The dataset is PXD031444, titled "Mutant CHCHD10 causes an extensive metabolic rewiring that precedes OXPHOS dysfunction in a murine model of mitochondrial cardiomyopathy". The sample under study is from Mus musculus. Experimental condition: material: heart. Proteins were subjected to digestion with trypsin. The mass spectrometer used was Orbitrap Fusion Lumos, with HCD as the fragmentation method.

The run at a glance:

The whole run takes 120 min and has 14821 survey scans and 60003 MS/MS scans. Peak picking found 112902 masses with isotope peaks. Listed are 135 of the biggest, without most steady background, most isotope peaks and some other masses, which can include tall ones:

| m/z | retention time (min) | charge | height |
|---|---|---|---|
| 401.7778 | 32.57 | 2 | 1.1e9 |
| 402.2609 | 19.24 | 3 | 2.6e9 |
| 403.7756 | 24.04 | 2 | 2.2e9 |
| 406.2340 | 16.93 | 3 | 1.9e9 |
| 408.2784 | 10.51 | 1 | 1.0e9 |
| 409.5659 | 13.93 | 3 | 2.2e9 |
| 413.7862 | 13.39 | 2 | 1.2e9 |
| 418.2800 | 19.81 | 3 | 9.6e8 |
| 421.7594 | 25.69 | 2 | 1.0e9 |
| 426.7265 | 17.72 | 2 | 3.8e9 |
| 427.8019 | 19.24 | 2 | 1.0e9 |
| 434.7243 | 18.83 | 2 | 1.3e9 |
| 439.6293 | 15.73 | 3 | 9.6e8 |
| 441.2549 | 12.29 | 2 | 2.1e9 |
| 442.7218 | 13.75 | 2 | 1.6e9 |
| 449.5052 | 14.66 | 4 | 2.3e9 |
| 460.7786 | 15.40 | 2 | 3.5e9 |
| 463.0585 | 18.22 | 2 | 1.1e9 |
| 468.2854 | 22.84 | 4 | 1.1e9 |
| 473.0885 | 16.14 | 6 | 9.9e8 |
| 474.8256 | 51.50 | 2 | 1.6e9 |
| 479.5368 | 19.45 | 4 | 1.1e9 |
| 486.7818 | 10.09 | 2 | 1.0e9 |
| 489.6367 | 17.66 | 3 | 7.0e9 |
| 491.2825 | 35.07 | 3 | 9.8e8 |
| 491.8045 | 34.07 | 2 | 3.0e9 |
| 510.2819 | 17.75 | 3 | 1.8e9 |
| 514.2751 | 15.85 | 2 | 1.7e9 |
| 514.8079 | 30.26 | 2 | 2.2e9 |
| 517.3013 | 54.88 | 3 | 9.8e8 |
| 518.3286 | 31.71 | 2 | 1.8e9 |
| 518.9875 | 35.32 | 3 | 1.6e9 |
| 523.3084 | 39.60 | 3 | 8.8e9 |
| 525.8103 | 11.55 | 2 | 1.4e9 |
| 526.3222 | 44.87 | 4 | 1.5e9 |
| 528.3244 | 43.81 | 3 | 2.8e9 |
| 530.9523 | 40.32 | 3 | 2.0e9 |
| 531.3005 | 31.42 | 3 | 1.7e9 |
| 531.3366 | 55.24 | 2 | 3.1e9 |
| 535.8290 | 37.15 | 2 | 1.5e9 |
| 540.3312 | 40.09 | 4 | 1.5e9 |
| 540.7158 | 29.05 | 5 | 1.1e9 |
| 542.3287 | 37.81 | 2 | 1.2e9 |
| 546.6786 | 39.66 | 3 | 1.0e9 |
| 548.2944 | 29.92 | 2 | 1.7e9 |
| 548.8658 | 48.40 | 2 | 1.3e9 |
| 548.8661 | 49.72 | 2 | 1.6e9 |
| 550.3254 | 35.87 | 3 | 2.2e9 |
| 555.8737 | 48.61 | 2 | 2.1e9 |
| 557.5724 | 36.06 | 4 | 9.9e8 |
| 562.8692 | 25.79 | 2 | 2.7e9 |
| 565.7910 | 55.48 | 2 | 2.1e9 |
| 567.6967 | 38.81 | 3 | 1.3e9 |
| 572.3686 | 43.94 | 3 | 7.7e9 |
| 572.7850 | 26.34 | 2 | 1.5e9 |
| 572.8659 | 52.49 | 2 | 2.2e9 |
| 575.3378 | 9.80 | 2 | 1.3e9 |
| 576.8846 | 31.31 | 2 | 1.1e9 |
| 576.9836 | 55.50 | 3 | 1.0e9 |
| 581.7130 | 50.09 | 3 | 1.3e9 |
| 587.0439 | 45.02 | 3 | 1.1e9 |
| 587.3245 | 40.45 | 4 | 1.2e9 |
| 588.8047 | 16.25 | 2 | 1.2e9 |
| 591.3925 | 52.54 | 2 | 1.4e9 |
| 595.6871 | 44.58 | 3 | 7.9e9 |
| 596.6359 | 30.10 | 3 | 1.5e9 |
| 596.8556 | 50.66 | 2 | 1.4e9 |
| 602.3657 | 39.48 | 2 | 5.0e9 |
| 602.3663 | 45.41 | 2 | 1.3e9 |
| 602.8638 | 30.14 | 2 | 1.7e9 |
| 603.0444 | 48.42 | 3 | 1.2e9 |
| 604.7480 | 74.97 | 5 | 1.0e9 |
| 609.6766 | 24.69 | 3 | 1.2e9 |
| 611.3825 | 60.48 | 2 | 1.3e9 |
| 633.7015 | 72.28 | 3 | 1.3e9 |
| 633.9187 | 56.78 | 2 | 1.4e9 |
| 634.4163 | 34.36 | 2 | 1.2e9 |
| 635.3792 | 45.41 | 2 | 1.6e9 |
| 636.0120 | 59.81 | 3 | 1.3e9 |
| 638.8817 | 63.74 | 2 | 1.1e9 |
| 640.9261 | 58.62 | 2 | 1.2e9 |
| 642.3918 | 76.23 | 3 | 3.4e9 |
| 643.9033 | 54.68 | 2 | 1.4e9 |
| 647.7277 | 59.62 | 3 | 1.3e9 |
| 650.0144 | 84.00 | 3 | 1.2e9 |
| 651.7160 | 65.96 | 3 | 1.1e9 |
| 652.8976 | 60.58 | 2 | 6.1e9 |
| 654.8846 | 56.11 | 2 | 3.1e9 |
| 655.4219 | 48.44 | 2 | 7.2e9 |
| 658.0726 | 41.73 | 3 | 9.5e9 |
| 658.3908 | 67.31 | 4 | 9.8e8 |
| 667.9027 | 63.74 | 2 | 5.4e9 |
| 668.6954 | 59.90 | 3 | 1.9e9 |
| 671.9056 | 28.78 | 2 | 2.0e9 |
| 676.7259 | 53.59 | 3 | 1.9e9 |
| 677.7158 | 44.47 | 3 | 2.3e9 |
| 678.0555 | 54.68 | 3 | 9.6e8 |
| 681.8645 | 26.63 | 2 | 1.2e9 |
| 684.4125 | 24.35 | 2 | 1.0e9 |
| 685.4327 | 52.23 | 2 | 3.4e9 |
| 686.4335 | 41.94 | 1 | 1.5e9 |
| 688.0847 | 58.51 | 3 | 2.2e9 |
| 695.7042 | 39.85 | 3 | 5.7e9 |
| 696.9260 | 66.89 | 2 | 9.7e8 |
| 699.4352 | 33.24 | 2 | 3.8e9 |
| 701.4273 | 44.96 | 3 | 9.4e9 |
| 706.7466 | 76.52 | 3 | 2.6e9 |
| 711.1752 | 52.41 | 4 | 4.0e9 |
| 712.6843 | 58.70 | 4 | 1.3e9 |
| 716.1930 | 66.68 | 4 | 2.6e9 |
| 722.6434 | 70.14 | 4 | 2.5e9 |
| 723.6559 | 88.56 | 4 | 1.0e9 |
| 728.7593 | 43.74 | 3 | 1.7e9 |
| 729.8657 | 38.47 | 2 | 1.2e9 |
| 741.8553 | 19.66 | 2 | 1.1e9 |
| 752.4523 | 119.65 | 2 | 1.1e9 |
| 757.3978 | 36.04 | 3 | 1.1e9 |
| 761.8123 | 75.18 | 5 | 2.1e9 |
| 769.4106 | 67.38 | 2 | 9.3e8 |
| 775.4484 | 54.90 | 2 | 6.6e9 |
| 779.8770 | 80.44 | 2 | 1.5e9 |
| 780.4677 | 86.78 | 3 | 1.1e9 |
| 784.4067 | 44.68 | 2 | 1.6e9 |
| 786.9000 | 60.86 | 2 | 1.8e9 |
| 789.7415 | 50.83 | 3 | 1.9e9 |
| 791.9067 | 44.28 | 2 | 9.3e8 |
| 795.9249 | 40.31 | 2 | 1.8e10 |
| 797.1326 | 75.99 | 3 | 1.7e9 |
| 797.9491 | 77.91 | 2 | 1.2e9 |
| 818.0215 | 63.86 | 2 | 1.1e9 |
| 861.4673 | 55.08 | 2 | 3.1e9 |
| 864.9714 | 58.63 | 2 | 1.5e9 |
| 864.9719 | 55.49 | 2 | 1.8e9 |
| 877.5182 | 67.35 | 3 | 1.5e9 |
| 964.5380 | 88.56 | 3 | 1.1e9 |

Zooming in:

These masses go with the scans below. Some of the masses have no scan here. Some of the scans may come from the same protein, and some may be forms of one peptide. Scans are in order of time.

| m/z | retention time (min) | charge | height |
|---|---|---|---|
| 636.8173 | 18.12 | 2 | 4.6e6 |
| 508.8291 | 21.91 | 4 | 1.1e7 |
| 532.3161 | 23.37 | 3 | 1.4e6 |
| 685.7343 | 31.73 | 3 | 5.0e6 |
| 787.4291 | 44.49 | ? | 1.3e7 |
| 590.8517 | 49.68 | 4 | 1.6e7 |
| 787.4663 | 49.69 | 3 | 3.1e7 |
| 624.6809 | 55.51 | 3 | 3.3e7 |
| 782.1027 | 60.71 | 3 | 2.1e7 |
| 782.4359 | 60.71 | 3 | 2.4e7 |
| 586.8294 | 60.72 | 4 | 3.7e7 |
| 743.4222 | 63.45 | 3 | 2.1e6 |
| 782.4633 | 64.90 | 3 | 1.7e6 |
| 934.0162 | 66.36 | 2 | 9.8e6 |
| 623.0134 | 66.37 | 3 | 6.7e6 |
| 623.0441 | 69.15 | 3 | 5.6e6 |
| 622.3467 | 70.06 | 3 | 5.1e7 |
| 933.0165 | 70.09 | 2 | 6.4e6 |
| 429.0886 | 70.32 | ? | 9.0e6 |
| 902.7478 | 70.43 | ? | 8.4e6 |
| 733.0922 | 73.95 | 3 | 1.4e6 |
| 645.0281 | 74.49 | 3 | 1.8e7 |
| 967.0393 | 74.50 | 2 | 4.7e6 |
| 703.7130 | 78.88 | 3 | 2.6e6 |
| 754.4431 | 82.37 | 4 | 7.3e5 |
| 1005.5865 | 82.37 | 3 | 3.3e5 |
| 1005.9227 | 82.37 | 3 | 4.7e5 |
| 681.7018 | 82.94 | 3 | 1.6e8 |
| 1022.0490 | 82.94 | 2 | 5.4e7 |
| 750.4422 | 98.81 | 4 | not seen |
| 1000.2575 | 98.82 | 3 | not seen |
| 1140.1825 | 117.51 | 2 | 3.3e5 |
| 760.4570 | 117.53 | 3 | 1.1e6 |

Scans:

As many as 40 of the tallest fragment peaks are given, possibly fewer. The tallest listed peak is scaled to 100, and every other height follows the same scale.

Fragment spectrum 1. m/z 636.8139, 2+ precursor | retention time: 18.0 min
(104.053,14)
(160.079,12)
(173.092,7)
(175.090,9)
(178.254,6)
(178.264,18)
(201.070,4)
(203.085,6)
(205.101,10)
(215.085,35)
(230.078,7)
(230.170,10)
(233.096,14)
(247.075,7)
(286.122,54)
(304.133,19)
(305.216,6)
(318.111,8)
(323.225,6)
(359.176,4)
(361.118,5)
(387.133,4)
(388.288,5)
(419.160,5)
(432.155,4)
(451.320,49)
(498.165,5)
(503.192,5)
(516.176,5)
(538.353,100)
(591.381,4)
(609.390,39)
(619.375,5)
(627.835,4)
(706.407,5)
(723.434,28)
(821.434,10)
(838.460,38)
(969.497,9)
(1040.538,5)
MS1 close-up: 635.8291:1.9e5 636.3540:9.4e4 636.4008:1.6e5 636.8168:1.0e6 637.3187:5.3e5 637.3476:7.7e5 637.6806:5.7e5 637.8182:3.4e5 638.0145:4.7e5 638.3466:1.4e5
Top candidate: MTAMDNASK[TMTpro], probability 99%
Protein: ATP synthase F(1) complex subunit gamma, mitochondrial (Atp5f1c, Q91VR2)
Matched peaks: imm(M) 104.053, int(TA) 173.092, int(AM-CO) 175.090, int(AM) 203.085, a2 205.101, b2-H2O 215.085, int(DN) 230.078, b2 233.096, int(MD) 247.075, b3-H2O 286.122, b3 304.133, whole tag 305.216, int(AMD) 318.111, int(MDN) 361.118, int(TAMD) 419.160, int(AMDN) 432.155, y1 451.320, y2 538.353, y3-H2O 591.381, y3 609.390, y4-NH3 706.407, y4 723.434, y5-NH3 821.434, y5 838.460, y6 969.497, y7 1040.538

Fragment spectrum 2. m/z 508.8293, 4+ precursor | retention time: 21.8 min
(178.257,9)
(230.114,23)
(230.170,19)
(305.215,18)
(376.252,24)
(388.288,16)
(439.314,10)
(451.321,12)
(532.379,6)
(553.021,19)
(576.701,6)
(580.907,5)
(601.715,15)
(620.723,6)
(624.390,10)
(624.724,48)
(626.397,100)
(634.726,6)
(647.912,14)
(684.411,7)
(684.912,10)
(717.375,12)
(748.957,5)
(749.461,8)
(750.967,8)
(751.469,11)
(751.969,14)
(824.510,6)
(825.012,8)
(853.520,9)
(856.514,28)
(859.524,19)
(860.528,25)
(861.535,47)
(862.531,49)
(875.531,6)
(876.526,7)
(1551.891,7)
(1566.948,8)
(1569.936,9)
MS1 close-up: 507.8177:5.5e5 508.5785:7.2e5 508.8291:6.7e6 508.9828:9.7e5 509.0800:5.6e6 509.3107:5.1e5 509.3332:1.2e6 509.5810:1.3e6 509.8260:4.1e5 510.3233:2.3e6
Top candidate: [TMTpro]-APEDK[TMTpro]K[TMTpro]K[TMTpro], probability 45%; or another sequence or form, probability 55%
Protein: ATP synthase F(1) complex subunit gamma, mitochondrial (Atp5f1c, Q91VR2), if the peptide is right
Matched peaks: whole tag 305.215, b1 376.252, y3^3+ 439.314, y1 451.321, y6^3+ 553.021, b4 717.375

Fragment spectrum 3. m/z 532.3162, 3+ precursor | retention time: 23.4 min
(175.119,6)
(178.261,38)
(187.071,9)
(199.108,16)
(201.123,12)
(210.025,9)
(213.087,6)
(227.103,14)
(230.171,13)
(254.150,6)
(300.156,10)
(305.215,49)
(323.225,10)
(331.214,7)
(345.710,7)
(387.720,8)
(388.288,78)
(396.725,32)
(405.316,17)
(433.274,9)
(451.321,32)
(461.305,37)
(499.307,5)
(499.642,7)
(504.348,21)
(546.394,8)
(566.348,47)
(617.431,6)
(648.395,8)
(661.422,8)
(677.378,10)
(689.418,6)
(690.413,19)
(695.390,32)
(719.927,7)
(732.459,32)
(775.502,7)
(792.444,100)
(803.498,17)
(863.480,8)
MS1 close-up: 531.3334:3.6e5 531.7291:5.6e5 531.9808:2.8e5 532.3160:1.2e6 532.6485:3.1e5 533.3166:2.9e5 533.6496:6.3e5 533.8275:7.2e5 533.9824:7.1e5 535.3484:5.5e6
Top candidate: ADIK[TMTpro]APEDK[TMTpro], probability 99%
Protein: ATP synthase F(1) complex subunit gamma, mitochondrial (Atp5f1c, Q91VR2)
Matched peaks: b2 187.071, int(PE-CO) 199.108, int(PE) 227.103, b3 300.156, whole tag 305.215, y4-H2O^2+ 387.720, y4^2+ 396.725, y1 451.321, int(K[TMTpro]A) 504.348, int(IK[TMTpro]) 546.394, y2 566.348, int(IK[TMTpro]A) 617.431, y6^2+ 648.395, int(DIK[TMTpro]) 661.422, y3-H2O 677.378, y3 695.390, b4 732.459, a5 775.502, y4 792.444, b5 803.498, y5 863.480

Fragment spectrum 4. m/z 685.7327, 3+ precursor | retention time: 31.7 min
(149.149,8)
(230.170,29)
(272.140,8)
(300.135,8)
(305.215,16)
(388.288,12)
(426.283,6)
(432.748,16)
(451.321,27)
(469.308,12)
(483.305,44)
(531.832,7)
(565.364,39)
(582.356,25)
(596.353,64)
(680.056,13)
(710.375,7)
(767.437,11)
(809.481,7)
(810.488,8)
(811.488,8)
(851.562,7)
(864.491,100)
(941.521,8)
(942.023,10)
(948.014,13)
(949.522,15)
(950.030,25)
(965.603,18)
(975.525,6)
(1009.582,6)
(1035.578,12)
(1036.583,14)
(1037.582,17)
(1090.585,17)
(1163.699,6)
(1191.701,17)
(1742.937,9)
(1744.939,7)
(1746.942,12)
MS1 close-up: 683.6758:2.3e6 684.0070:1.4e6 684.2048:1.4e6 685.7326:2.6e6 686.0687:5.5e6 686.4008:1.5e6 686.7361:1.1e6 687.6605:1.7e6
Top candidate: [TMTpro]-K[TMTpro]NNPEPW[Oxidation]NK[TMTpro], probability 90%
Protein: Cytochrome c oxidase subunit NDUFA4 (Ndufa4, Q62425)
Matched peaks: int(PW[Oxidation]-CO) 272.140, int(PW[Oxidation]) 300.135, whole tag 305.215, b2^2+ 426.283, y4^2+ 432.748, y1 451.321, b3^2+ 483.305, b4^2+ 531.832, y2 565.364, b5^2+ 596.353, prec-NH3^3+ 680.056, y3 767.437, b2 851.562, y4 864.491, b3 965.603, y5-H2O 975.525, y6 1090.585, a5 1163.699, b5 1191.701

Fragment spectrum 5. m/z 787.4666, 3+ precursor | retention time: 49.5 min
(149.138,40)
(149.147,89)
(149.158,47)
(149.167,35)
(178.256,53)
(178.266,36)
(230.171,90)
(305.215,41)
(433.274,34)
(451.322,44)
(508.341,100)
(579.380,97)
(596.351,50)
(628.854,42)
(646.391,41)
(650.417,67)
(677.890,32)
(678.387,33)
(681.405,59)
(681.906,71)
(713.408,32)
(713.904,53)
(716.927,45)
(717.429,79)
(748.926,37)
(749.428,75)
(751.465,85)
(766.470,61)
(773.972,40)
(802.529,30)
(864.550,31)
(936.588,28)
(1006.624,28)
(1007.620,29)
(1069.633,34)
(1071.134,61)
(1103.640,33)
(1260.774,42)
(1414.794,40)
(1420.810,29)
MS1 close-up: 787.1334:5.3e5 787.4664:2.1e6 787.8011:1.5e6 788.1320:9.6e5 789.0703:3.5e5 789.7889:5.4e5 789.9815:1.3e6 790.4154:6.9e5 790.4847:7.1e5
Top candidate: [TMTpro]-QM[Oxidation]K[TMTpro]NEVAALTAAGK[TMTpro], probability 99%
Protein: ATP synthase F(1) complex subunit gamma, mitochondrial (Atp5f1c, Q91VR2)
Matched peaks: whole tag 305.215, b1 433.274, y1 451.322, y2 508.341, y3 579.380, y4 650.417, b6^2+ 677.890, b6^2+ 13C 678.387, b7^2+ 713.408, b7^2+ 13C 713.904, b8^2+ 748.926, y5 751.465, y6 864.550, y8 1006.624, y8 13C 1007.620

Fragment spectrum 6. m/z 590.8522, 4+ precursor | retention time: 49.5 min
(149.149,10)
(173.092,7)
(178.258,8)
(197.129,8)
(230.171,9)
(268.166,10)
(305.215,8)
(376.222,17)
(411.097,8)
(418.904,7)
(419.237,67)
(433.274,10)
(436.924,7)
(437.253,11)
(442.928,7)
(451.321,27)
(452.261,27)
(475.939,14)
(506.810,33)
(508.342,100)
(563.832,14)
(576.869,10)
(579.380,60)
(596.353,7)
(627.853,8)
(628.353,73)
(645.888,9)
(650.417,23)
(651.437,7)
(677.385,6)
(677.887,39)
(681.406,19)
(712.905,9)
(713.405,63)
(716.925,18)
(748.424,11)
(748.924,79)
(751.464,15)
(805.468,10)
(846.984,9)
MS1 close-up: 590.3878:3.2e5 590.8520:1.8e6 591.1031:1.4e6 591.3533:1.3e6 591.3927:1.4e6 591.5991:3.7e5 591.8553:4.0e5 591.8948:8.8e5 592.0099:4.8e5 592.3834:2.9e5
The same neutral mass as scan 5, in a different charge state and at about the same time. Recurring here: scan 5's b6^2+, b7^2+, b8^2+, y1, y2, y3, y4 and y5.
Top candidate: [TMTpro]-QM[Oxidation]K[TMTpro]NEVAALTAAGK[TMTpro], probability 99%
Protein: ATP synthase F(1) complex subunit gamma, mitochondrial (Atp5f1c, Q91VR2)
Matched peaks: int(TA) 173.092, whole tag 305.215, b1 433.274, y1 451.321, b3^2+ 506.810, y2 508.342, b4^2+ 563.832, y3 579.380, b5^2+ 628.353, y4 650.417, b6^2+ 677.887, b7^2+ 713.405, b8^2+ 748.924, y5 751.464, b9^2+ 805.468, b10-H2O^2+ 846.984

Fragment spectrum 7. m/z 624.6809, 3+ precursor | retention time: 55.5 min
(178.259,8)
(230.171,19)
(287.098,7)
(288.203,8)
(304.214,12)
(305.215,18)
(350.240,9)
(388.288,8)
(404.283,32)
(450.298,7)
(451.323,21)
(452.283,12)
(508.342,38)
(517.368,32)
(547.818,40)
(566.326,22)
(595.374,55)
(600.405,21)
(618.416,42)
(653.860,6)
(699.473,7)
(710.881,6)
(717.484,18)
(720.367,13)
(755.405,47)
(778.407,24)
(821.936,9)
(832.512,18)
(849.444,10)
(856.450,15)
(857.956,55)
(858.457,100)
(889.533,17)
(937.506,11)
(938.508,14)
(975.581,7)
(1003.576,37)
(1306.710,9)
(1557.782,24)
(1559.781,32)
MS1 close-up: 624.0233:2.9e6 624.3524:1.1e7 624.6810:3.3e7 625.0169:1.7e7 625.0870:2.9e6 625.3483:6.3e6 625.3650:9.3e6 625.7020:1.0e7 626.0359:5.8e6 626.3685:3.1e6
Top candidate: [TMTpro]-FNPDVSWDRK[TMTpro], probability 99%
Protein: Cytochrome c oxidase subunit NDUFA4 (Ndufa4, Q62425)
Matched peaks: y2^2+ 304.214, whole tag 305.215, y1 451.323, b1 452.283, y6^2+ 547.818, b2 566.326, y8^2+ 653.860, y9^2+ 710.881, b4 778.407, y8 1306.710

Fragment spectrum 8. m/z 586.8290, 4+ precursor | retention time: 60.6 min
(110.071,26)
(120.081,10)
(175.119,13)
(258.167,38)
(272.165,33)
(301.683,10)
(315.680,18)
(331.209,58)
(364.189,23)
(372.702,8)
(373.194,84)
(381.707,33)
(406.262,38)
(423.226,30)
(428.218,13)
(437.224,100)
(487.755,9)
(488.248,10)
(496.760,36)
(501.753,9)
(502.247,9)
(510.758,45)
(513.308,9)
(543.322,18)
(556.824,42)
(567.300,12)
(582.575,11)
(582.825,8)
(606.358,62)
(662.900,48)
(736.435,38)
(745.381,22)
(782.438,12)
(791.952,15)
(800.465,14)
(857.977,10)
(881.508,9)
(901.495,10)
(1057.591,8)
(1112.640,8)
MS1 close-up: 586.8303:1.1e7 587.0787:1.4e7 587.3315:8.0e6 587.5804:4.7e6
Top candidate: [TMTpro]-THSDQFLVSFK[TMTpro]DVGR, probability 99%
Protein: ATP synthase F(1) complex subunit gamma, mitochondrial (Atp5f1c, Q91VR2)
Matched peaks: imm(H) 110.071, imm(F) 120.081, y1 175.119, b2^2+ 272.165, b3^2+ 315.680, y3 331.209, b4-H2O^2+ 364.189, b4^2+ 373.194, b1 406.262, b5^2+ 437.224, b6-H2O^2+ 501.753, b6-NH3^2+ 502.247, b6^2+ 510.758, y6^2+ 513.308, b2 543.322, y7^2+ 556.824, b7^2+ 567.300, prec-NH3^4+ 582.575, prec-NH3^4+ 13C 582.825, y8^2+ 606.358, y9^2+ 662.900, y10^2+ 736.435, b4 745.381, int(SFK[TMTpro]D) 782.438, y11-NH3^2+ 791.952, y11^2+ 800.465, y12^2+ 857.977, y13^2+ 901.495, y7 1112.640

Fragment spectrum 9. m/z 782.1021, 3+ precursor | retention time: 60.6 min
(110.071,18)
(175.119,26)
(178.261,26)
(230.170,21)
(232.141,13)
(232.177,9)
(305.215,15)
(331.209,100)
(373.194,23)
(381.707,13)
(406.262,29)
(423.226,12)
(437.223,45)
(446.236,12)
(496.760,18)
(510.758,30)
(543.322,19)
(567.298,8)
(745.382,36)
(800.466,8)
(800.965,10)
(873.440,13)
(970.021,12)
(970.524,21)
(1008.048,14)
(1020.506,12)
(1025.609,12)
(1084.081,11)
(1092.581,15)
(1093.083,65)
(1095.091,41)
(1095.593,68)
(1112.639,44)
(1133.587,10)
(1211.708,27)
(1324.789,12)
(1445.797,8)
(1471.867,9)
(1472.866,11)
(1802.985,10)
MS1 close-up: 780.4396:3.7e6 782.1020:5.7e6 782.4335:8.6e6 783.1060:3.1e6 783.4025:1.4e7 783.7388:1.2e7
Same neutral mass as scan 8, in a different charge state and at about the same time. Shared peaks include that scan's b4^2+, b5^2+, b6^2+, b7^2+, y1, y3, y7 and y11^2+.
Top candidate: [TMTpro]-THSDQFLVSFK[TMTpro]DVGR, probability 99%
Protein: ATP synthase F(1) complex subunit gamma, mitochondrial (Atp5f1c, Q91VR2)
Matched peaks: imm(H) 110.071, y1 175.119, y2 232.141, whole tag 305.215, y3 331.209, b4^2+ 373.194, b1 406.262, b5^2+ 437.223, y4 446.236, b6^2+ 510.758, b2 543.322, b7^2+ 567.298, b4 745.382, y11^2+ 800.466, y11^2+ 13C 800.965, b5 873.440, y14^2+ 970.021, y14^2+ 13C 970.524, b6 1020.506, y6 1025.609, y7 1112.639, b7 1133.587, y8 1211.708, y9 1324.789, y10 1471.867, y10 13C 1472.866

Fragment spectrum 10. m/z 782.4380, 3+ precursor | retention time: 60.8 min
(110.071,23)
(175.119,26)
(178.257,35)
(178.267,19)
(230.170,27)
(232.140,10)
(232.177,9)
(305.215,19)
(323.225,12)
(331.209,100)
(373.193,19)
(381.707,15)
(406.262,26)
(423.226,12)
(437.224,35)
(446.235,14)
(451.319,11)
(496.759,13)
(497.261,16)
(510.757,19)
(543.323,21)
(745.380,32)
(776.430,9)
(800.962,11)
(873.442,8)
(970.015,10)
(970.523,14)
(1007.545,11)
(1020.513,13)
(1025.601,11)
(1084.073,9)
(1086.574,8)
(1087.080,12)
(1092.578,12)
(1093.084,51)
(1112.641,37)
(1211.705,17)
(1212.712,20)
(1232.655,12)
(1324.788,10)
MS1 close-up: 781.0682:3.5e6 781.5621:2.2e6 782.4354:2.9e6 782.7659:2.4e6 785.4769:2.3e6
Top candidate: [TMTpro]-THSDQFLVSFK[TMTpro]DVGR selected as M+1, probability 99%
Protein: ATP synthase F(1) complex subunit gamma, mitochondrial (Atp5f1c, Q91VR2)
Matched peaks: imm(H) 110.071, y1 175.119, y2 232.140, whole tag 305.215, y3 331.209, b4^2+ 373.193, b1 406.262, b5^2+ 437.224, y4 446.235, b6^2+ 510.757, b2 543.323, b4 745.380, prec-NH3^3+ 776.430, b5 873.442, y14^2+ 970.015, y14^2+ 13C 970.523, b12^2+ 1007.545, b6 1020.513, y6 1025.601, y7 1112.641, y8 1211.705, y8 13C 1212.712, b8 1232.655, y9 1324.788

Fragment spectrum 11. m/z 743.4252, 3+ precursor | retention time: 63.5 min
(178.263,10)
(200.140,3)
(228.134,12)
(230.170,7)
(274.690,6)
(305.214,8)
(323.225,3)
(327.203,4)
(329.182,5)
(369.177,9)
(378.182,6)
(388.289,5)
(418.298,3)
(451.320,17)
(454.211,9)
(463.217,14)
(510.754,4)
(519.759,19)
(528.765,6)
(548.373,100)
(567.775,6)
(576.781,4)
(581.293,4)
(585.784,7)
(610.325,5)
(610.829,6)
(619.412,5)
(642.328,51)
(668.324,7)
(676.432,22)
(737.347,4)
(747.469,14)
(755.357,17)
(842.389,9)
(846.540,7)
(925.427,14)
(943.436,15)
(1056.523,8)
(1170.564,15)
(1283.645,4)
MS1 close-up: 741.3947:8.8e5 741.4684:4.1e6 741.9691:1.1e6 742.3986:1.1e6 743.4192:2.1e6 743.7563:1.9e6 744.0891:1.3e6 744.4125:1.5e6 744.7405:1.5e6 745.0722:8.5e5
Top candidate: [TMTpro]-EM[Oxidation]SSSTLNLVVAGAPK[TMTpro], probability 90%
Protein: Polyribonucleotide nucleotidyltransferase 1, mitochondrial (Pnpt1, Q8K1R3)
Matched peaks: int(LN-CO) 200.140, int(LN) 228.134, y2^2+ 274.690, whole tag 305.214, int(NLV) 327.203, int(TLN) 329.182, y1 451.320, y2 548.373, b2 581.293, y3 619.412, b3 668.324, y4 676.432, b4-H2O 737.347, y5 747.469, b4 755.357, b5 842.389, y6 846.540, b6-H2O 925.427, b6 943.436, b7 1056.523, b8 1170.564, b9 1283.645

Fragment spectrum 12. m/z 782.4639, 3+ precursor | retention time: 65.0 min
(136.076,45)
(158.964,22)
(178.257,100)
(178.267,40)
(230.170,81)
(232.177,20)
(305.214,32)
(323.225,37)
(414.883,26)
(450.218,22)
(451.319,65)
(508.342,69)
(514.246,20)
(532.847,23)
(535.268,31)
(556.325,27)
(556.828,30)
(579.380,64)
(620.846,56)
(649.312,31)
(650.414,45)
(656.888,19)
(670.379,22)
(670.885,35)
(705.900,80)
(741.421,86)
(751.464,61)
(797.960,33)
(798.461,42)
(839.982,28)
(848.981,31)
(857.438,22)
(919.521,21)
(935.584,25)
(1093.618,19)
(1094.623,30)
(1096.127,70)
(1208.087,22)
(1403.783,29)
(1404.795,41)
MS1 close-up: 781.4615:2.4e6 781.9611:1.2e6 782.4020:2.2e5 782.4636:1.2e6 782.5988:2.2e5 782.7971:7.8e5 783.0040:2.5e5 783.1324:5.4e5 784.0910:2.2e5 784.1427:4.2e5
Compared with scan 5, this peptide measures about 15.01 Da lighter. Recurring here: that scan's y1, y2, y3, y4 and y5. Shifted by that mass, divided by the ion's charge: scan 5's b6^2+ to 670.379, b7^2+ to 705.900, b8^2+ to 741.421.
Top candidate: [TMTpro]-QMK[TMTpro]N[Deamidated]EVAALTAAGK[TMTpro], probability 55%; or [TMTpro]-Q[Deamidated]MK[TMTpro]NEVAALTAAGK[TMTpro], probability 40%
Too few site-determining ions to place the modification firmly.
Protein: ATP synthase F(1) complex subunit gamma, mitochondrial (Atp5f1c, Q91VR2)
Matched peaks for the first candidate: whole tag 305.214, y1 451.319, y2 508.342, b4^2+ 556.325, b4^2+ 13C 556.828, y3 579.380, b5^2+ 620.846, y4 650.414, b6^2+ 670.379, b6^2+ 13C 670.885, b7^2+ 705.900, b8^2+ 741.421, y5 751.464, b9^2+ 797.960, b9^2+ 13C 798.461, b12^2+ 919.521, y7 935.584, b4-NH3 1094.623

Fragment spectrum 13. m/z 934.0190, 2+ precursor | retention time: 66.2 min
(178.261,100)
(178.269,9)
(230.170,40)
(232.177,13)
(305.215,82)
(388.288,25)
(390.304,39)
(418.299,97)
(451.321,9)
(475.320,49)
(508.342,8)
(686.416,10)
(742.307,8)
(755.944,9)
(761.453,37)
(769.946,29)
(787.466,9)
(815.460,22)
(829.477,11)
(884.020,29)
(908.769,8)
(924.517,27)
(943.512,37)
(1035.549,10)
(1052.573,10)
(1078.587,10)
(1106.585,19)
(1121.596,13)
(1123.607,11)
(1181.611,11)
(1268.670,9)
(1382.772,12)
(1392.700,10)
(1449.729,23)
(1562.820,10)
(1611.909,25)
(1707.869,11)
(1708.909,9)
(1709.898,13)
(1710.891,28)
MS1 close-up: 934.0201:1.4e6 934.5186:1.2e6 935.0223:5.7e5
Top candidate: [TMTpro]-LGPNEQYK[TMTpro]FY, probability 99%
Protein: Cytochrome c oxidase subunit NDUFA4 (Ndufa4, Q62425)
Matched peaks: whole tag 305.215, a1 390.304, b1 418.299, b2 475.320, b4 686.416, y3 761.453, b8^2+ 769.946, a5 787.466, b5 815.460, y4 924.517, b6 943.512, y5-NH3 1035.549, y5 1052.573, a7 1078.587, b7 1106.585, y6 1181.611, y8 1392.700, y9 1449.729

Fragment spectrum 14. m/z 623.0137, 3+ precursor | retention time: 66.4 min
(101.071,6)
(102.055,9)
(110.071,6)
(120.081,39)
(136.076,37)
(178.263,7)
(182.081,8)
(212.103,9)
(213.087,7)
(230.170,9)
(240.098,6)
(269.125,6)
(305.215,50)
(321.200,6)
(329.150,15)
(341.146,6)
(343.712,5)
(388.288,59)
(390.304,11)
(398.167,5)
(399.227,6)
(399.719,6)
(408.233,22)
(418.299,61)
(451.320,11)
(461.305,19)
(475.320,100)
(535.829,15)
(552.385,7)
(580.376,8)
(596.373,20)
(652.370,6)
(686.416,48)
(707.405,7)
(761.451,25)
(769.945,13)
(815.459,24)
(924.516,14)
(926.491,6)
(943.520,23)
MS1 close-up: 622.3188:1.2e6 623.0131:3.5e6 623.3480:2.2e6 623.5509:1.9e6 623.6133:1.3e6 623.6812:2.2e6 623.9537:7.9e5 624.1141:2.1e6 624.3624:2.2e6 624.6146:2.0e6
Same neutral mass as scan 13, at another charge and at about the same time. Shared peaks include that scan's b1, b2, b4, b5, b6, b8^2+, y3 and y4.
Top candidate: [TMTpro]-LGPNEQYK[TMTpro]FY, probability 99%
Protein: Cytochrome c oxidase subunit NDUFA4 (Ndufa4, Q62425)
Matched peaks: imm(Q) 101.071, imm(E) 102.055, imm(F) 120.081, imm(Y) 136.076, y1 182.081, int(PN) 212.103, int(GPN) 269.125, whole tag 305.215, y2 329.150, int(PNE) 341.146, a1 390.304, int(GPNE) 398.167, b1 418.299, b2 475.320, int(K[TMTpro]F-CO) 552.385, int(K[TMTpro]F) 580.376, int(YK[TMTpro]) 596.373, b4 686.416, y3 761.451, b8^2+ 769.945, b5 815.459, y4 924.516, b6-NH3 926.491, b6 943.520

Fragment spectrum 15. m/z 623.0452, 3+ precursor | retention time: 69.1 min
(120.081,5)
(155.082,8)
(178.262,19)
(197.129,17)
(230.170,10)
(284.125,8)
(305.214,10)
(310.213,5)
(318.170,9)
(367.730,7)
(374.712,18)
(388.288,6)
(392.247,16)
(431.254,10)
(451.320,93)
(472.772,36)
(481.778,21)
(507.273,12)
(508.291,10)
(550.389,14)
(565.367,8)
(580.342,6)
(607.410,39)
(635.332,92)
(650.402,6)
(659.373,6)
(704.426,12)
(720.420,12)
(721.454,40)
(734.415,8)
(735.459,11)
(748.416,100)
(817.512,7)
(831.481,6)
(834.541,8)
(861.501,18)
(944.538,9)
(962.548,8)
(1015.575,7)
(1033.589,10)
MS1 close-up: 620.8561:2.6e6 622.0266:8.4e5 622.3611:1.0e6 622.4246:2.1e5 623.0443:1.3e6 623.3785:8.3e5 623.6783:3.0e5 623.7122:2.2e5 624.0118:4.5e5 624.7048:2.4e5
Top candidate: [TMTpro]-SDQIITAINGVK[TMTpro], probability 99%
Protein: Polyribonucleotide nucleotidyltransferase 1, mitochondrial (Pnpt1, Q8K1R3)
Matched peaks: whole tag 305.214, b1 392.247, y1 451.320, b2 507.273, y2 550.389, y3 607.410, b3 635.332, y4-NH3 704.426, a4 720.420, y4 721.454, b4 748.416, y5-NH3 817.512, y5 834.541, b5 861.501, b6-H2O 944.538, b6 962.548, b7-H2O 1015.575, b7 1033.589

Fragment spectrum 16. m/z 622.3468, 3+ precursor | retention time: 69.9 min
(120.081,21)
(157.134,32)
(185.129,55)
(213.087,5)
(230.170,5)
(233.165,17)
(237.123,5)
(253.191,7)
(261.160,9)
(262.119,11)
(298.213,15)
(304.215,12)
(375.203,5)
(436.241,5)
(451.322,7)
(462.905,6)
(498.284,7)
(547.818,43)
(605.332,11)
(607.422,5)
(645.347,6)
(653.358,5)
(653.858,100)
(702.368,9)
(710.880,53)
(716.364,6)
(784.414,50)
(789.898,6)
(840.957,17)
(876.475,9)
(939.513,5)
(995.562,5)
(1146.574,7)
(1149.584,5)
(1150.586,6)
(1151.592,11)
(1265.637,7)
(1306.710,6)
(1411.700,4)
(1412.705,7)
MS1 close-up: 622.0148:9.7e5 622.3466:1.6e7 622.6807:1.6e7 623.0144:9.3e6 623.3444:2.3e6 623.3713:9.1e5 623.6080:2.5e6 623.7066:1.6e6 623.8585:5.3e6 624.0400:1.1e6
Relative to scan 7, this peptide measures about 7.00 Da lighter. Shared peaks include scan 7's y1, y2^2+, y6^2+, y8, y8^2+ and y9^2+.
Top candidate: LALFNPDVSWDRK[TMTpro], probability 99%
Protein: Cytochrome c oxidase subunit NDUFA4 (Ndufa4, Q62425)
Matched peaks: imm(F) 120.081, a2 157.134, b2 185.129, int(PD) 213.087, int(LF-CO) 233.165, int(LF) 261.160, int(FN) 262.119, b3 298.213, y2^2+ 304.215, int(LFN) 375.203, y1 451.322, y5^2+ 498.284, y6^2+ 547.818, y7^2+ 605.332, y2 607.422, y8-NH3^2+ 645.347, y8^2+ 653.858, y9-NH3^2+ 702.368, y9^2+ 710.880, y10^2+ 784.414, y11^2+ 840.957, y12^2+ 876.475, y5 995.562, y8 1306.710

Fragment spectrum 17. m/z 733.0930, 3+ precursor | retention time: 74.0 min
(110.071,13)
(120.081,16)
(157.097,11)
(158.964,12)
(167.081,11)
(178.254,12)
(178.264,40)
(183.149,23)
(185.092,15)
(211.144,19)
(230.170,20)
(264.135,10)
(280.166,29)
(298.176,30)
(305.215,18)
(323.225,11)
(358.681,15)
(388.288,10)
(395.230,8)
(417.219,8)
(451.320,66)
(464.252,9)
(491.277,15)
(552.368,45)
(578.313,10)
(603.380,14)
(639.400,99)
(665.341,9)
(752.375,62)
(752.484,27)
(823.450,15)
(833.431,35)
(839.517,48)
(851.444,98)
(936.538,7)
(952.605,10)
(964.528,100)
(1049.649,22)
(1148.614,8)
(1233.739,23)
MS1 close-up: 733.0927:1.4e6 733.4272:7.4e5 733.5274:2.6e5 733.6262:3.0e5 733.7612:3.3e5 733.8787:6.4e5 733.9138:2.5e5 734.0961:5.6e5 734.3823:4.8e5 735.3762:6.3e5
Top candidate: [TMTpro]-ADSSSVLPSPLSISTK[TMTpro], probability 99%
Protein: TBC1 domain family member 9B (Tbc1d9b, Q5SVR0)
Matched peaks: int(PS-CO) 157.097, int(PS-H2O) 167.081, int(LP-CO) 183.149, int(PS) 185.092, int(LP) 211.144, int(LPS-H2O) 280.166, int(LPS) 298.176, whole tag 305.215, int(LPSP) 395.230, y1 451.320, b2 491.277, y2 552.368, b3 578.313, y3 639.400, b4 665.341, b5 752.375, y4 752.484, a6 823.450, b6-H2O 833.431, y5 839.517, b6 851.444, a7 936.538, y6 952.605, b7 964.528, y7 1049.649, b9 1148.614, y9 1233.739

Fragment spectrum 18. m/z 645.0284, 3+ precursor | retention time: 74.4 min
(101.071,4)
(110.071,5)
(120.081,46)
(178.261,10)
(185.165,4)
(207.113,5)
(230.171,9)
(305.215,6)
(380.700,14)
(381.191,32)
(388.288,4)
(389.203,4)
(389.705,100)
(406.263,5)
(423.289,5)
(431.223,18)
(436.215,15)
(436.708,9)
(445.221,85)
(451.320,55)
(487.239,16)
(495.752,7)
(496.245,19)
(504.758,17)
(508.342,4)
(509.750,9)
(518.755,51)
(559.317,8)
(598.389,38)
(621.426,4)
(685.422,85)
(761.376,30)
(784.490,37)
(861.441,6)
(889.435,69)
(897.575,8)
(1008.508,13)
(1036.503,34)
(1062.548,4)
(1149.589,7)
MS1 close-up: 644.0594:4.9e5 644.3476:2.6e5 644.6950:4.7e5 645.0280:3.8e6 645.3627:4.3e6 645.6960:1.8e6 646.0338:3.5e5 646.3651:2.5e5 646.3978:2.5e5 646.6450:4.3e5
Top candidate: [TMTpro]-TH[Oxidation]SDQFLVSFK[TMTpro], probability 90%
Protein: ATP synthase F(1) complex subunit gamma, mitochondrial (Atp5f1c, Q91VR2)
Matched peaks: imm(Q) 101.071, imm(H) 110.071, imm(F) 120.081, whole tag 305.215, b4^2+ 381.191, b1 406.263, b5-H2O^2+ 436.215, b5-NH3^2+ 436.708, b5^2+ 445.221, y1 451.320, b6-H2O^2+ 509.750, b6^2+ 518.755, b2 559.317, y2 598.389, y3 685.422, b4 761.376, y4 784.490, a5 861.441, b5 889.435, y5 897.575, a6 1008.508, b6 1036.503, b7 1149.589

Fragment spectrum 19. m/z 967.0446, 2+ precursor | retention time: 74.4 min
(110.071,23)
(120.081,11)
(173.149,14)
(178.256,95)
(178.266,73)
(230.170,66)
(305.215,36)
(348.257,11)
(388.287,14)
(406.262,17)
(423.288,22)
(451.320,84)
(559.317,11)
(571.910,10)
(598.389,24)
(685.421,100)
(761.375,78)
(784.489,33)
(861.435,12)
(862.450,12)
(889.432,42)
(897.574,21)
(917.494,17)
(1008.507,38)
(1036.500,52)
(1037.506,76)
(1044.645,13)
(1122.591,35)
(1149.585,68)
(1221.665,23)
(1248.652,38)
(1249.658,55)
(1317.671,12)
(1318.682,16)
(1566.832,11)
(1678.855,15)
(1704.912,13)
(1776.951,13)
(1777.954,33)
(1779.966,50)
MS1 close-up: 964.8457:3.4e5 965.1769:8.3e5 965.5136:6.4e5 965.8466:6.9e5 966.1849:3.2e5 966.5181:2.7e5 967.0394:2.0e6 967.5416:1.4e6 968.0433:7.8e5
Same neutral mass as scan 18, at another charge and at about the same time. Recurring here: scan 18's b5, b6, b7, y1, y2, y3, y4 and y5.
Top candidate: [TMTpro]-TH[Oxidation]SDQFLVSFK[TMTpro], probability 90%
Protein: ATP synthase F(1) complex subunit gamma, mitochondrial (Atp5f1c, Q91VR2)
Matched peaks: imm(H) 110.071, imm(F) 120.081, whole tag 305.215, b1 406.262, y1 451.320, b2 559.317, y2 598.389, y3 685.421, b4 761.375, y4 784.489, a5 861.435, b5 889.432, y5 897.574, a6 1008.507, b6 1036.500, y6 1044.645, b7 1149.585, b8 1248.652, b8 13C 1249.658, b9-H2O 1317.671, b9-H2O 13C 1318.682

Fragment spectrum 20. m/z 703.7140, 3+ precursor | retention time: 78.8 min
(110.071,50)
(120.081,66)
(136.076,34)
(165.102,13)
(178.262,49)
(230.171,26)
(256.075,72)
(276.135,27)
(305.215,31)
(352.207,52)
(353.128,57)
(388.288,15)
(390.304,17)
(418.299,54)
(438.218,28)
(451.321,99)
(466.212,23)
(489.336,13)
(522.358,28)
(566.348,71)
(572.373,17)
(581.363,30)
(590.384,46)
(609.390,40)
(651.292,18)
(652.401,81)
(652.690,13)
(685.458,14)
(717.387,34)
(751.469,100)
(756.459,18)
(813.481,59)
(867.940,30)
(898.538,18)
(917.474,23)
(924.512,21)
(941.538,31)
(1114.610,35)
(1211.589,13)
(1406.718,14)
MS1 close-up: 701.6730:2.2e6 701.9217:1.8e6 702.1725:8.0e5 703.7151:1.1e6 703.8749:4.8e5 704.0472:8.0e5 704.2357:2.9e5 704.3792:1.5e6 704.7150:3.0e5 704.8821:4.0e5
Top candidate: [TMTpro]-LYAVFTDYEHDK[TMTpro], probability 99%
Protein: Polyribonucleotide nucleotidyltransferase 1, mitochondrial (Pnpt1, Q8K1R3)
Matched peaks: imm(H) 110.071, imm(F) 120.081, imm(Y) 136.076, whole tag 305.215, y3^2+ 352.207, a1 390.304, b1 418.299, y1 451.321, y2 566.348, b2 581.363, b3 652.401, b4 751.469, b5 898.538, b7 1114.610, y7 1211.589, b9 1406.718

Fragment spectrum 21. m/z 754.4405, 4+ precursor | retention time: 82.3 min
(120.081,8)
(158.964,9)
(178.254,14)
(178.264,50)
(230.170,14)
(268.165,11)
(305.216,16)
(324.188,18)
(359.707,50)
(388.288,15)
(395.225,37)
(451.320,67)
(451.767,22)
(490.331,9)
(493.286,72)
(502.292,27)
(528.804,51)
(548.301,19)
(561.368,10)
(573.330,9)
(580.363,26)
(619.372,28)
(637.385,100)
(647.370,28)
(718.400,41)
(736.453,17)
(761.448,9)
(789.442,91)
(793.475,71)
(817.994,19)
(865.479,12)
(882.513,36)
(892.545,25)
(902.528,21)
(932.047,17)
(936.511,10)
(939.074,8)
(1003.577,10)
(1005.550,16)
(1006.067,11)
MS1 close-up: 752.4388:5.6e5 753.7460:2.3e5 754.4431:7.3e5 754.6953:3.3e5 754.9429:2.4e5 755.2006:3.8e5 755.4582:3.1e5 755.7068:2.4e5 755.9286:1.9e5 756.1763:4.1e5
Top candidate: [TMTpro]-NEVAALTAAGK[TMTpro]EVM[Oxidation]IVGVGEK[TMTpro], probability 99%
Protein: ATP synthase F(1) complex subunit gamma, mitochondrial (Atp5f1c, Q91VR2)
Matched peaks: whole tag 305.216, y1 451.320, int(GK[TMTpro]) 490.331, b2 548.301, int(AGK[TMTpro]) 561.368, y2 580.363, a3 619.372, y3 637.385, b3 647.370, b4 718.400, y4 736.453, a5 761.448, b5 789.442, y5 793.475, b11^2+ 817.994, b12^2+ 882.513, y6 892.545, b6 902.528, b13^2+ 932.047, b7 1003.577

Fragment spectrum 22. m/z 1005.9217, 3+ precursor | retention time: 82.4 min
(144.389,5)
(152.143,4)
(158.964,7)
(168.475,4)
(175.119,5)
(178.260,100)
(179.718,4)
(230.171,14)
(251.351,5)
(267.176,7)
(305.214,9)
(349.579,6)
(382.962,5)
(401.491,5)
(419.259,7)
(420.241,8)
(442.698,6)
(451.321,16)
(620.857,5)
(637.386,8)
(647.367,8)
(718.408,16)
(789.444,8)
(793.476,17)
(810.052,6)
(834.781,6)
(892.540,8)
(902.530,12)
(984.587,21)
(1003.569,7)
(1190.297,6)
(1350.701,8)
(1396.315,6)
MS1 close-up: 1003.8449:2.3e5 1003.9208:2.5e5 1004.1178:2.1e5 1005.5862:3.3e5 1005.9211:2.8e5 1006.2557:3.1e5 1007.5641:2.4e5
Top candidate: [TMTpro]-NEVAALTAAGK[TMTpro]EVM[Oxidation]IVGVGEK[TMTpro] selected as M+1, probability 99%
Protein: ATP synthase F(1) complex subunit gamma, mitochondrial (Atp5f1c, Q91VR2)
Matched peaks: whole tag 305.214, b1 419.259, y1 451.321, y3 637.386, b3 647.367, b4 718.408, b5 789.444, y5 793.476, y6 892.540, b6 902.530, b7 1003.569

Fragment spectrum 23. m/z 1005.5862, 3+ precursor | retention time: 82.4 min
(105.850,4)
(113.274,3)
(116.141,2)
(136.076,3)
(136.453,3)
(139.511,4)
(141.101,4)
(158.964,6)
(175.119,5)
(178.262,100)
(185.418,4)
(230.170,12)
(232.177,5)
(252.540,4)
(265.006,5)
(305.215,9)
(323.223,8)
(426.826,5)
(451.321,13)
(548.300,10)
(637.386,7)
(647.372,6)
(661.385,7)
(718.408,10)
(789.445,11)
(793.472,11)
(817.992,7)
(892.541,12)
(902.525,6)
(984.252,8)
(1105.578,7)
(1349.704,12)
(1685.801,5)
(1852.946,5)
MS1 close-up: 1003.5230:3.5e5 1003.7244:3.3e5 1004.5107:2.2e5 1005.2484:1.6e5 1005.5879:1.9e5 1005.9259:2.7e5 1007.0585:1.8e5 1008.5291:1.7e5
Same neutral mass as scan 21, in a different charge state and at about the same time. The peaks in common include scan 21's b4, b5, b6, b11^2+, y1, y3, y5 and y6.
Top candidate: [TMTpro]-NEVAALTAAGK[TMTpro]EVM[Oxidation]IVGVGEK[TMTpro], probability 99%
Protein: ATP synthase F(1) complex subunit gamma, mitochondrial (Atp5f1c, Q91VR2)
Matched peaks: whole tag 305.215, y1 451.321, b2 548.300, y3 637.386, b3 647.372, b4 718.408, b5 789.445, y5 793.472, b11^2+ 817.992, y6 892.541, b6 902.525, prec-CH4SO^3+ 984.252

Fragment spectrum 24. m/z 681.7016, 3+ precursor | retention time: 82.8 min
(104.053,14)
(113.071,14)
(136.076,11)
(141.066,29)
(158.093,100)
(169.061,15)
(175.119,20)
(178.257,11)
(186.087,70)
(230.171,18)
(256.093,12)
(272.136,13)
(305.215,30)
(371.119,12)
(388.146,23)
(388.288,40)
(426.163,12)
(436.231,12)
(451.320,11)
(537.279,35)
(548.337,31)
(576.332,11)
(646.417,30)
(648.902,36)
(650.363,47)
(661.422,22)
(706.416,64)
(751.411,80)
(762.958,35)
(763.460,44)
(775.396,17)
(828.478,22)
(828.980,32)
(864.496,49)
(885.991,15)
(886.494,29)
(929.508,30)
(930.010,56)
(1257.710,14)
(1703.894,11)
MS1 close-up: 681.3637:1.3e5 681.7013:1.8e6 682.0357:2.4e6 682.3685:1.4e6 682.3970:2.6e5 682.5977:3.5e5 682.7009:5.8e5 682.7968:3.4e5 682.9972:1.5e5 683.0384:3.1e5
Top candidate: NASDMIDK[TMTpro]LTLTFNR, probability 99%
Protein: ATP synthase F(1) complex subunit gamma, mitochondrial (Atp5f1c, Q91VR2)
Matched peaks: imm(M) 104.053, a2 158.093, b2-NH3 169.061, y1 175.119, b2 186.087, b3-NH3 256.093, y2-NH3 272.136, whole tag 305.215, b4-NH3 371.119, b4 388.146, y3 436.231, y4 537.279, int(DK[TMTpro]) 548.337, y8^2+ 648.902, y5 650.363, int(IDK[TMTpro]) 661.422, y9^2+ 706.416, y6 751.411, y10^2+ 762.958, y10^2+ 13C 763.460, y11^2+ 828.478, y11^2+ 13C 828.980, y7 864.496, y12^2+ 885.991, y12^2+ 13C 886.494, y13^2+ 929.508, y13^2+ 13C 930.010

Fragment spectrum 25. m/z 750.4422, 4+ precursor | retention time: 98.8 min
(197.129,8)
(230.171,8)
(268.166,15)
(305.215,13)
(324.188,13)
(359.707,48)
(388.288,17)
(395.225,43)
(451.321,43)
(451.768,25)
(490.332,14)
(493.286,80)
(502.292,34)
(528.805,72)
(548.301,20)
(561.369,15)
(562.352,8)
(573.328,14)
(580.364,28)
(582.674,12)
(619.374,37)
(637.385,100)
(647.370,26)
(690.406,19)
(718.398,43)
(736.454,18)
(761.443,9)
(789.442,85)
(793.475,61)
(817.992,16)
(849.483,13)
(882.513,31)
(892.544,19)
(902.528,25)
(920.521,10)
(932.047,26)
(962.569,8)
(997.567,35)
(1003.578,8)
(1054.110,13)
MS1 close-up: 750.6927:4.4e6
Relative to scan 21, the neutral mass is about 15.99 Da lighter. The peaks in common include that scan's b12^2+, b13^2+, y1, y2, y3, y4, y5 and y6.
Top candidate: [TMTpro]-NEVAALTAAGK[TMTpro]EVMIVGVGEK[TMTpro], probability 99%
Protein: ATP synthase F(1) complex subunit gamma, mitochondrial (Atp5f1c, Q91VR2)
Matched peaks: whole tag 305.215, y1 451.321, int(GK[TMTpro]) 490.332, b2 548.301, int(AGK[TMTpro]) 561.369, y2-H2O 562.352, y2 580.364, a3 619.374, y3 637.385, b3 647.370, y4 736.454, b5 789.442, y5 793.475, b11^2+ 817.992, b12^2+ 882.513, y6 892.544, b6 902.528, b13^2+ 932.047, b14^2+ 997.567, b7 1003.578, b15^2+ 1054.110

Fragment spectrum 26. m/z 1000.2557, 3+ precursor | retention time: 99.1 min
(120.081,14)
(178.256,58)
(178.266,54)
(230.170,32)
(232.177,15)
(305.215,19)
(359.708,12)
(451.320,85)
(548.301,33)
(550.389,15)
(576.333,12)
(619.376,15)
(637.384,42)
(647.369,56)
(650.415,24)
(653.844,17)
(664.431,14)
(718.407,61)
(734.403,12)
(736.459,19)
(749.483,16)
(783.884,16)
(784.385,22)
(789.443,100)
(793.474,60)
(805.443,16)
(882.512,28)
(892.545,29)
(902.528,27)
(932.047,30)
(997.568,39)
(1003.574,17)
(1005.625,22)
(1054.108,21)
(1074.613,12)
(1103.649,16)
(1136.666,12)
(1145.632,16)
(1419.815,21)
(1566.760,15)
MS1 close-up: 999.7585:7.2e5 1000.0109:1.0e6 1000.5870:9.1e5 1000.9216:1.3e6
The same neutral mass as scan 25, in a different charge state and at about the same time. Recurring here: that scan's b13^2+, b14^2+, b15^2+, y1, y3, y4, y5 and y6.
Top candidate: [TMTpro]-NEVAALTAAGK[TMTpro]EVMIVGVGEK[TMTpro], probability 99%
Protein: ATP synthase F(1) complex subunit gamma, mitochondrial (Atp5f1c, Q91VR2)
Matched peaks: whole tag 305.215, y1 451.320, b2 548.301, a3 619.376, y3 637.384, b3 647.369, b4 718.407, y4 736.459, b5 789.443, y5 793.474, b12^2+ 882.512, y6 892.545, b6 902.528, b13^2+ 932.047, b14^2+ 997.568, b7 1003.574, y7 1005.625, b15^2+ 1054.108, b8 1074.613, b16^2+ 1103.649, y8 1136.666

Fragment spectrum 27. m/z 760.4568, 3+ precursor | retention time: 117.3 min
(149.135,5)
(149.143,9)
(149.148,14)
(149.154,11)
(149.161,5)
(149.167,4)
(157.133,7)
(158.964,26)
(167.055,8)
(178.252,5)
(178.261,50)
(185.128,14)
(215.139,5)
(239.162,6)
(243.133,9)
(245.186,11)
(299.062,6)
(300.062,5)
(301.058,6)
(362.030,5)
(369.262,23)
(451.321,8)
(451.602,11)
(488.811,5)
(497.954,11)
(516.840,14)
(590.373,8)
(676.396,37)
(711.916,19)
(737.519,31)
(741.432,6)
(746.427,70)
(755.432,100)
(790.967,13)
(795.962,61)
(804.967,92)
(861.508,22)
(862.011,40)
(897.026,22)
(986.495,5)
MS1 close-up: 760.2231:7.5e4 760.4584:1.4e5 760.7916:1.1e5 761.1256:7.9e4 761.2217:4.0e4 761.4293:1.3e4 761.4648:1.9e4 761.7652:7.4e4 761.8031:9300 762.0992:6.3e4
Top candidate: [TMTpro]-K[TMTpro]PPTFGDASVIALELL, probability 99%
Protein: ATP synthase F(1) complex subunit gamma, mitochondrial (Atp5f1c, Q91VR2)
Matched peaks: int(IA-CO) 157.133, int(IA) 185.128, int(LE-CO) 215.139, int(LE) 243.133, y2 245.186, b1^2+ 369.262, b4^2+ 516.840, b5^2+ 590.373, b7^2+ 676.396, b8^2+ 711.916, b1 737.519, b9-H2O^2+ 746.427, b9^2+ 755.432, b10-H2O^2+ 795.962, b10^2+ 804.967, b11^2+ 861.508, b11^2+ 13C 862.011, b12^2+ 897.026

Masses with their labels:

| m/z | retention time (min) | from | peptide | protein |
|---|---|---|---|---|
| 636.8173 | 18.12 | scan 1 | MTAMDNASK[TMTpro] | Atp5f1c |
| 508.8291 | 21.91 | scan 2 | [TMTpro]-APEDK[TMTpro]K[TMTpro]K[TMTpro] (only a guess) | Atp5f1c, if the peptide is right |
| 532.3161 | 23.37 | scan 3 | ADIK[TMTpro]APEDK[TMTpro] | Atp5f1c |
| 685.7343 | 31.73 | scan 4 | [TMTpro]-K[TMTpro]NNPEPW[Oxidation]NK[TMTpro] | Ndufa4 |
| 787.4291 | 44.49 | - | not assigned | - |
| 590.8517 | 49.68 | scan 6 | [TMTpro]-QM[Oxidation]K[TMTpro]NEVAALTAAGK[TMTpro] | Atp5f1c |
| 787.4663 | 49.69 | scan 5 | [TMTpro]-QM[Oxidation]K[TMTpro]NEVAALTAAGK[TMTpro] | Atp5f1c |
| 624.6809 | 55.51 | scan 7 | [TMTpro]-FNPDVSWDRK[TMTpro] | Ndufa4 |
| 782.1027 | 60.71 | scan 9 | [TMTpro]-THSDQFLVSFK[TMTpro]DVGR | Atp5f1c |
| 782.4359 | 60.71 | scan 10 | [TMTpro]-THSDQFLVSFK[TMTpro]DVGR selected as M+1 | Atp5f1c |
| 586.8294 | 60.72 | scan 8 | [TMTpro]-THSDQFLVSFK[TMTpro]DVGR | Atp5f1c |
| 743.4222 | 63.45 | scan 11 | [TMTpro]-EM[Oxidation]SSSTLNLVVAGAPK[TMTpro] | Pnpt1 |
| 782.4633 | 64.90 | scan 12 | [TMTpro]-QMK[TMTpro]N[Deamidated]EVAALTAAGK[TMTpro] (site uncertain) | Atp5f1c |
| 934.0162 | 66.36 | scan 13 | [TMTpro]-LGPNEQYK[TMTpro]FY | Ndufa4 |
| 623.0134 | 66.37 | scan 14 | [TMTpro]-LGPNEQYK[TMTpro]FY | Ndufa4 |
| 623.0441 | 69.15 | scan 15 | [TMTpro]-SDQIITAINGVK[TMTpro] | Pnpt1 |
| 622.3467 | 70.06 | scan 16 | LALFNPDVSWDRK[TMTpro] | Ndufa4 |
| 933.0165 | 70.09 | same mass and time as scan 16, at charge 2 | LALFNPDVSWDRK[TMTpro] | Ndufa4 |
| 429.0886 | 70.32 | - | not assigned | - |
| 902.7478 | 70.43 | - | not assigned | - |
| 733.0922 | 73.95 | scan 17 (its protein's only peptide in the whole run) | [TMTpro]-ADSSSVLPSPLSISTK[TMTpro] | Tbc1d9b (rests on one peptide) |
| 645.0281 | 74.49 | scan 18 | [TMTpro]-TH[Oxidation]SDQFLVSFK[TMTpro] | Atp5f1c |
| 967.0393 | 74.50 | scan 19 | [TMTpro]-TH[Oxidation]SDQFLVSFK[TMTpro] | Atp5f1c |
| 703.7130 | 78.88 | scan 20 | [TMTpro]-LYAVFTDYEHDK[TMTpro] | Pnpt1 |
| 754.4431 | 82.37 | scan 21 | [TMTpro]-NEVAALTAAGK[TMTpro]EVM[Oxidation]IVGVGEK[TMTpro] | Atp5f1c |
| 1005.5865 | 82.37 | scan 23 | [TMTpro]-NEVAALTAAGK[TMTpro]EVM[Oxidation]IVGVGEK[TMTpro] | Atp5f1c |
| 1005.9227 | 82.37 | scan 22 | [TMTpro]-NEVAALTAAGK[TMTpro]EVM[Oxidation]IVGVGEK[TMTpro] selected as M+1 | Atp5f1c |
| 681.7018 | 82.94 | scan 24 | NASDMIDK[TMTpro]LTLTFNR | Atp5f1c |
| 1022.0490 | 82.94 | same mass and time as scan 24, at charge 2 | NASDMIDK[TMTpro]LTLTFNR | Atp5f1c |
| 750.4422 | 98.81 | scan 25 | [TMTpro]-NEVAALTAAGK[TMTpro]EVMIVGVGEK[TMTpro] | Atp5f1c |
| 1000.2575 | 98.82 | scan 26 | [TMTpro]-NEVAALTAAGK[TMTpro]EVMIVGVGEK[TMTpro] | Atp5f1c |
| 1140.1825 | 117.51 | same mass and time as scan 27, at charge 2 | [TMTpro]-K[TMTpro]PPTFGDASVIALELL | Atp5f1c |
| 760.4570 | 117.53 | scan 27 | [TMTpro]-K[TMTpro]PPTFGDASVIALELL | Atp5f1c |

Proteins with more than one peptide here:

- Scans 1, 3, 5, 6, 8, 9, 10, 12, 18, 19, 21, 22, 23, 24, 25, 26 and 27: 8 peptides of ATP synthase F(1) complex subunit gamma, mitochondrial (Atp5f1c, Q91VR2). These scans cover residues 80-88, 113-136, 144-174 and 254-277 of its 298 residues. Scan 2 may belong here too.
- Scans 4, 7, 13, 14 and 16: 4 peptides of Cytochrome c oxidase subunit NDUFA4 (Ndufa4, Q62425). These scans cover residues 36-66 of its 82 residues.
- Scans 11, 15 and 20: 3 peptides of Polyribonucleotide nucleotidyltransferase 1, mitochondrial (Pnpt1, Q8K1R3). These scans cover residues 208-223, 295-306 and 408-419 of its 783 residues.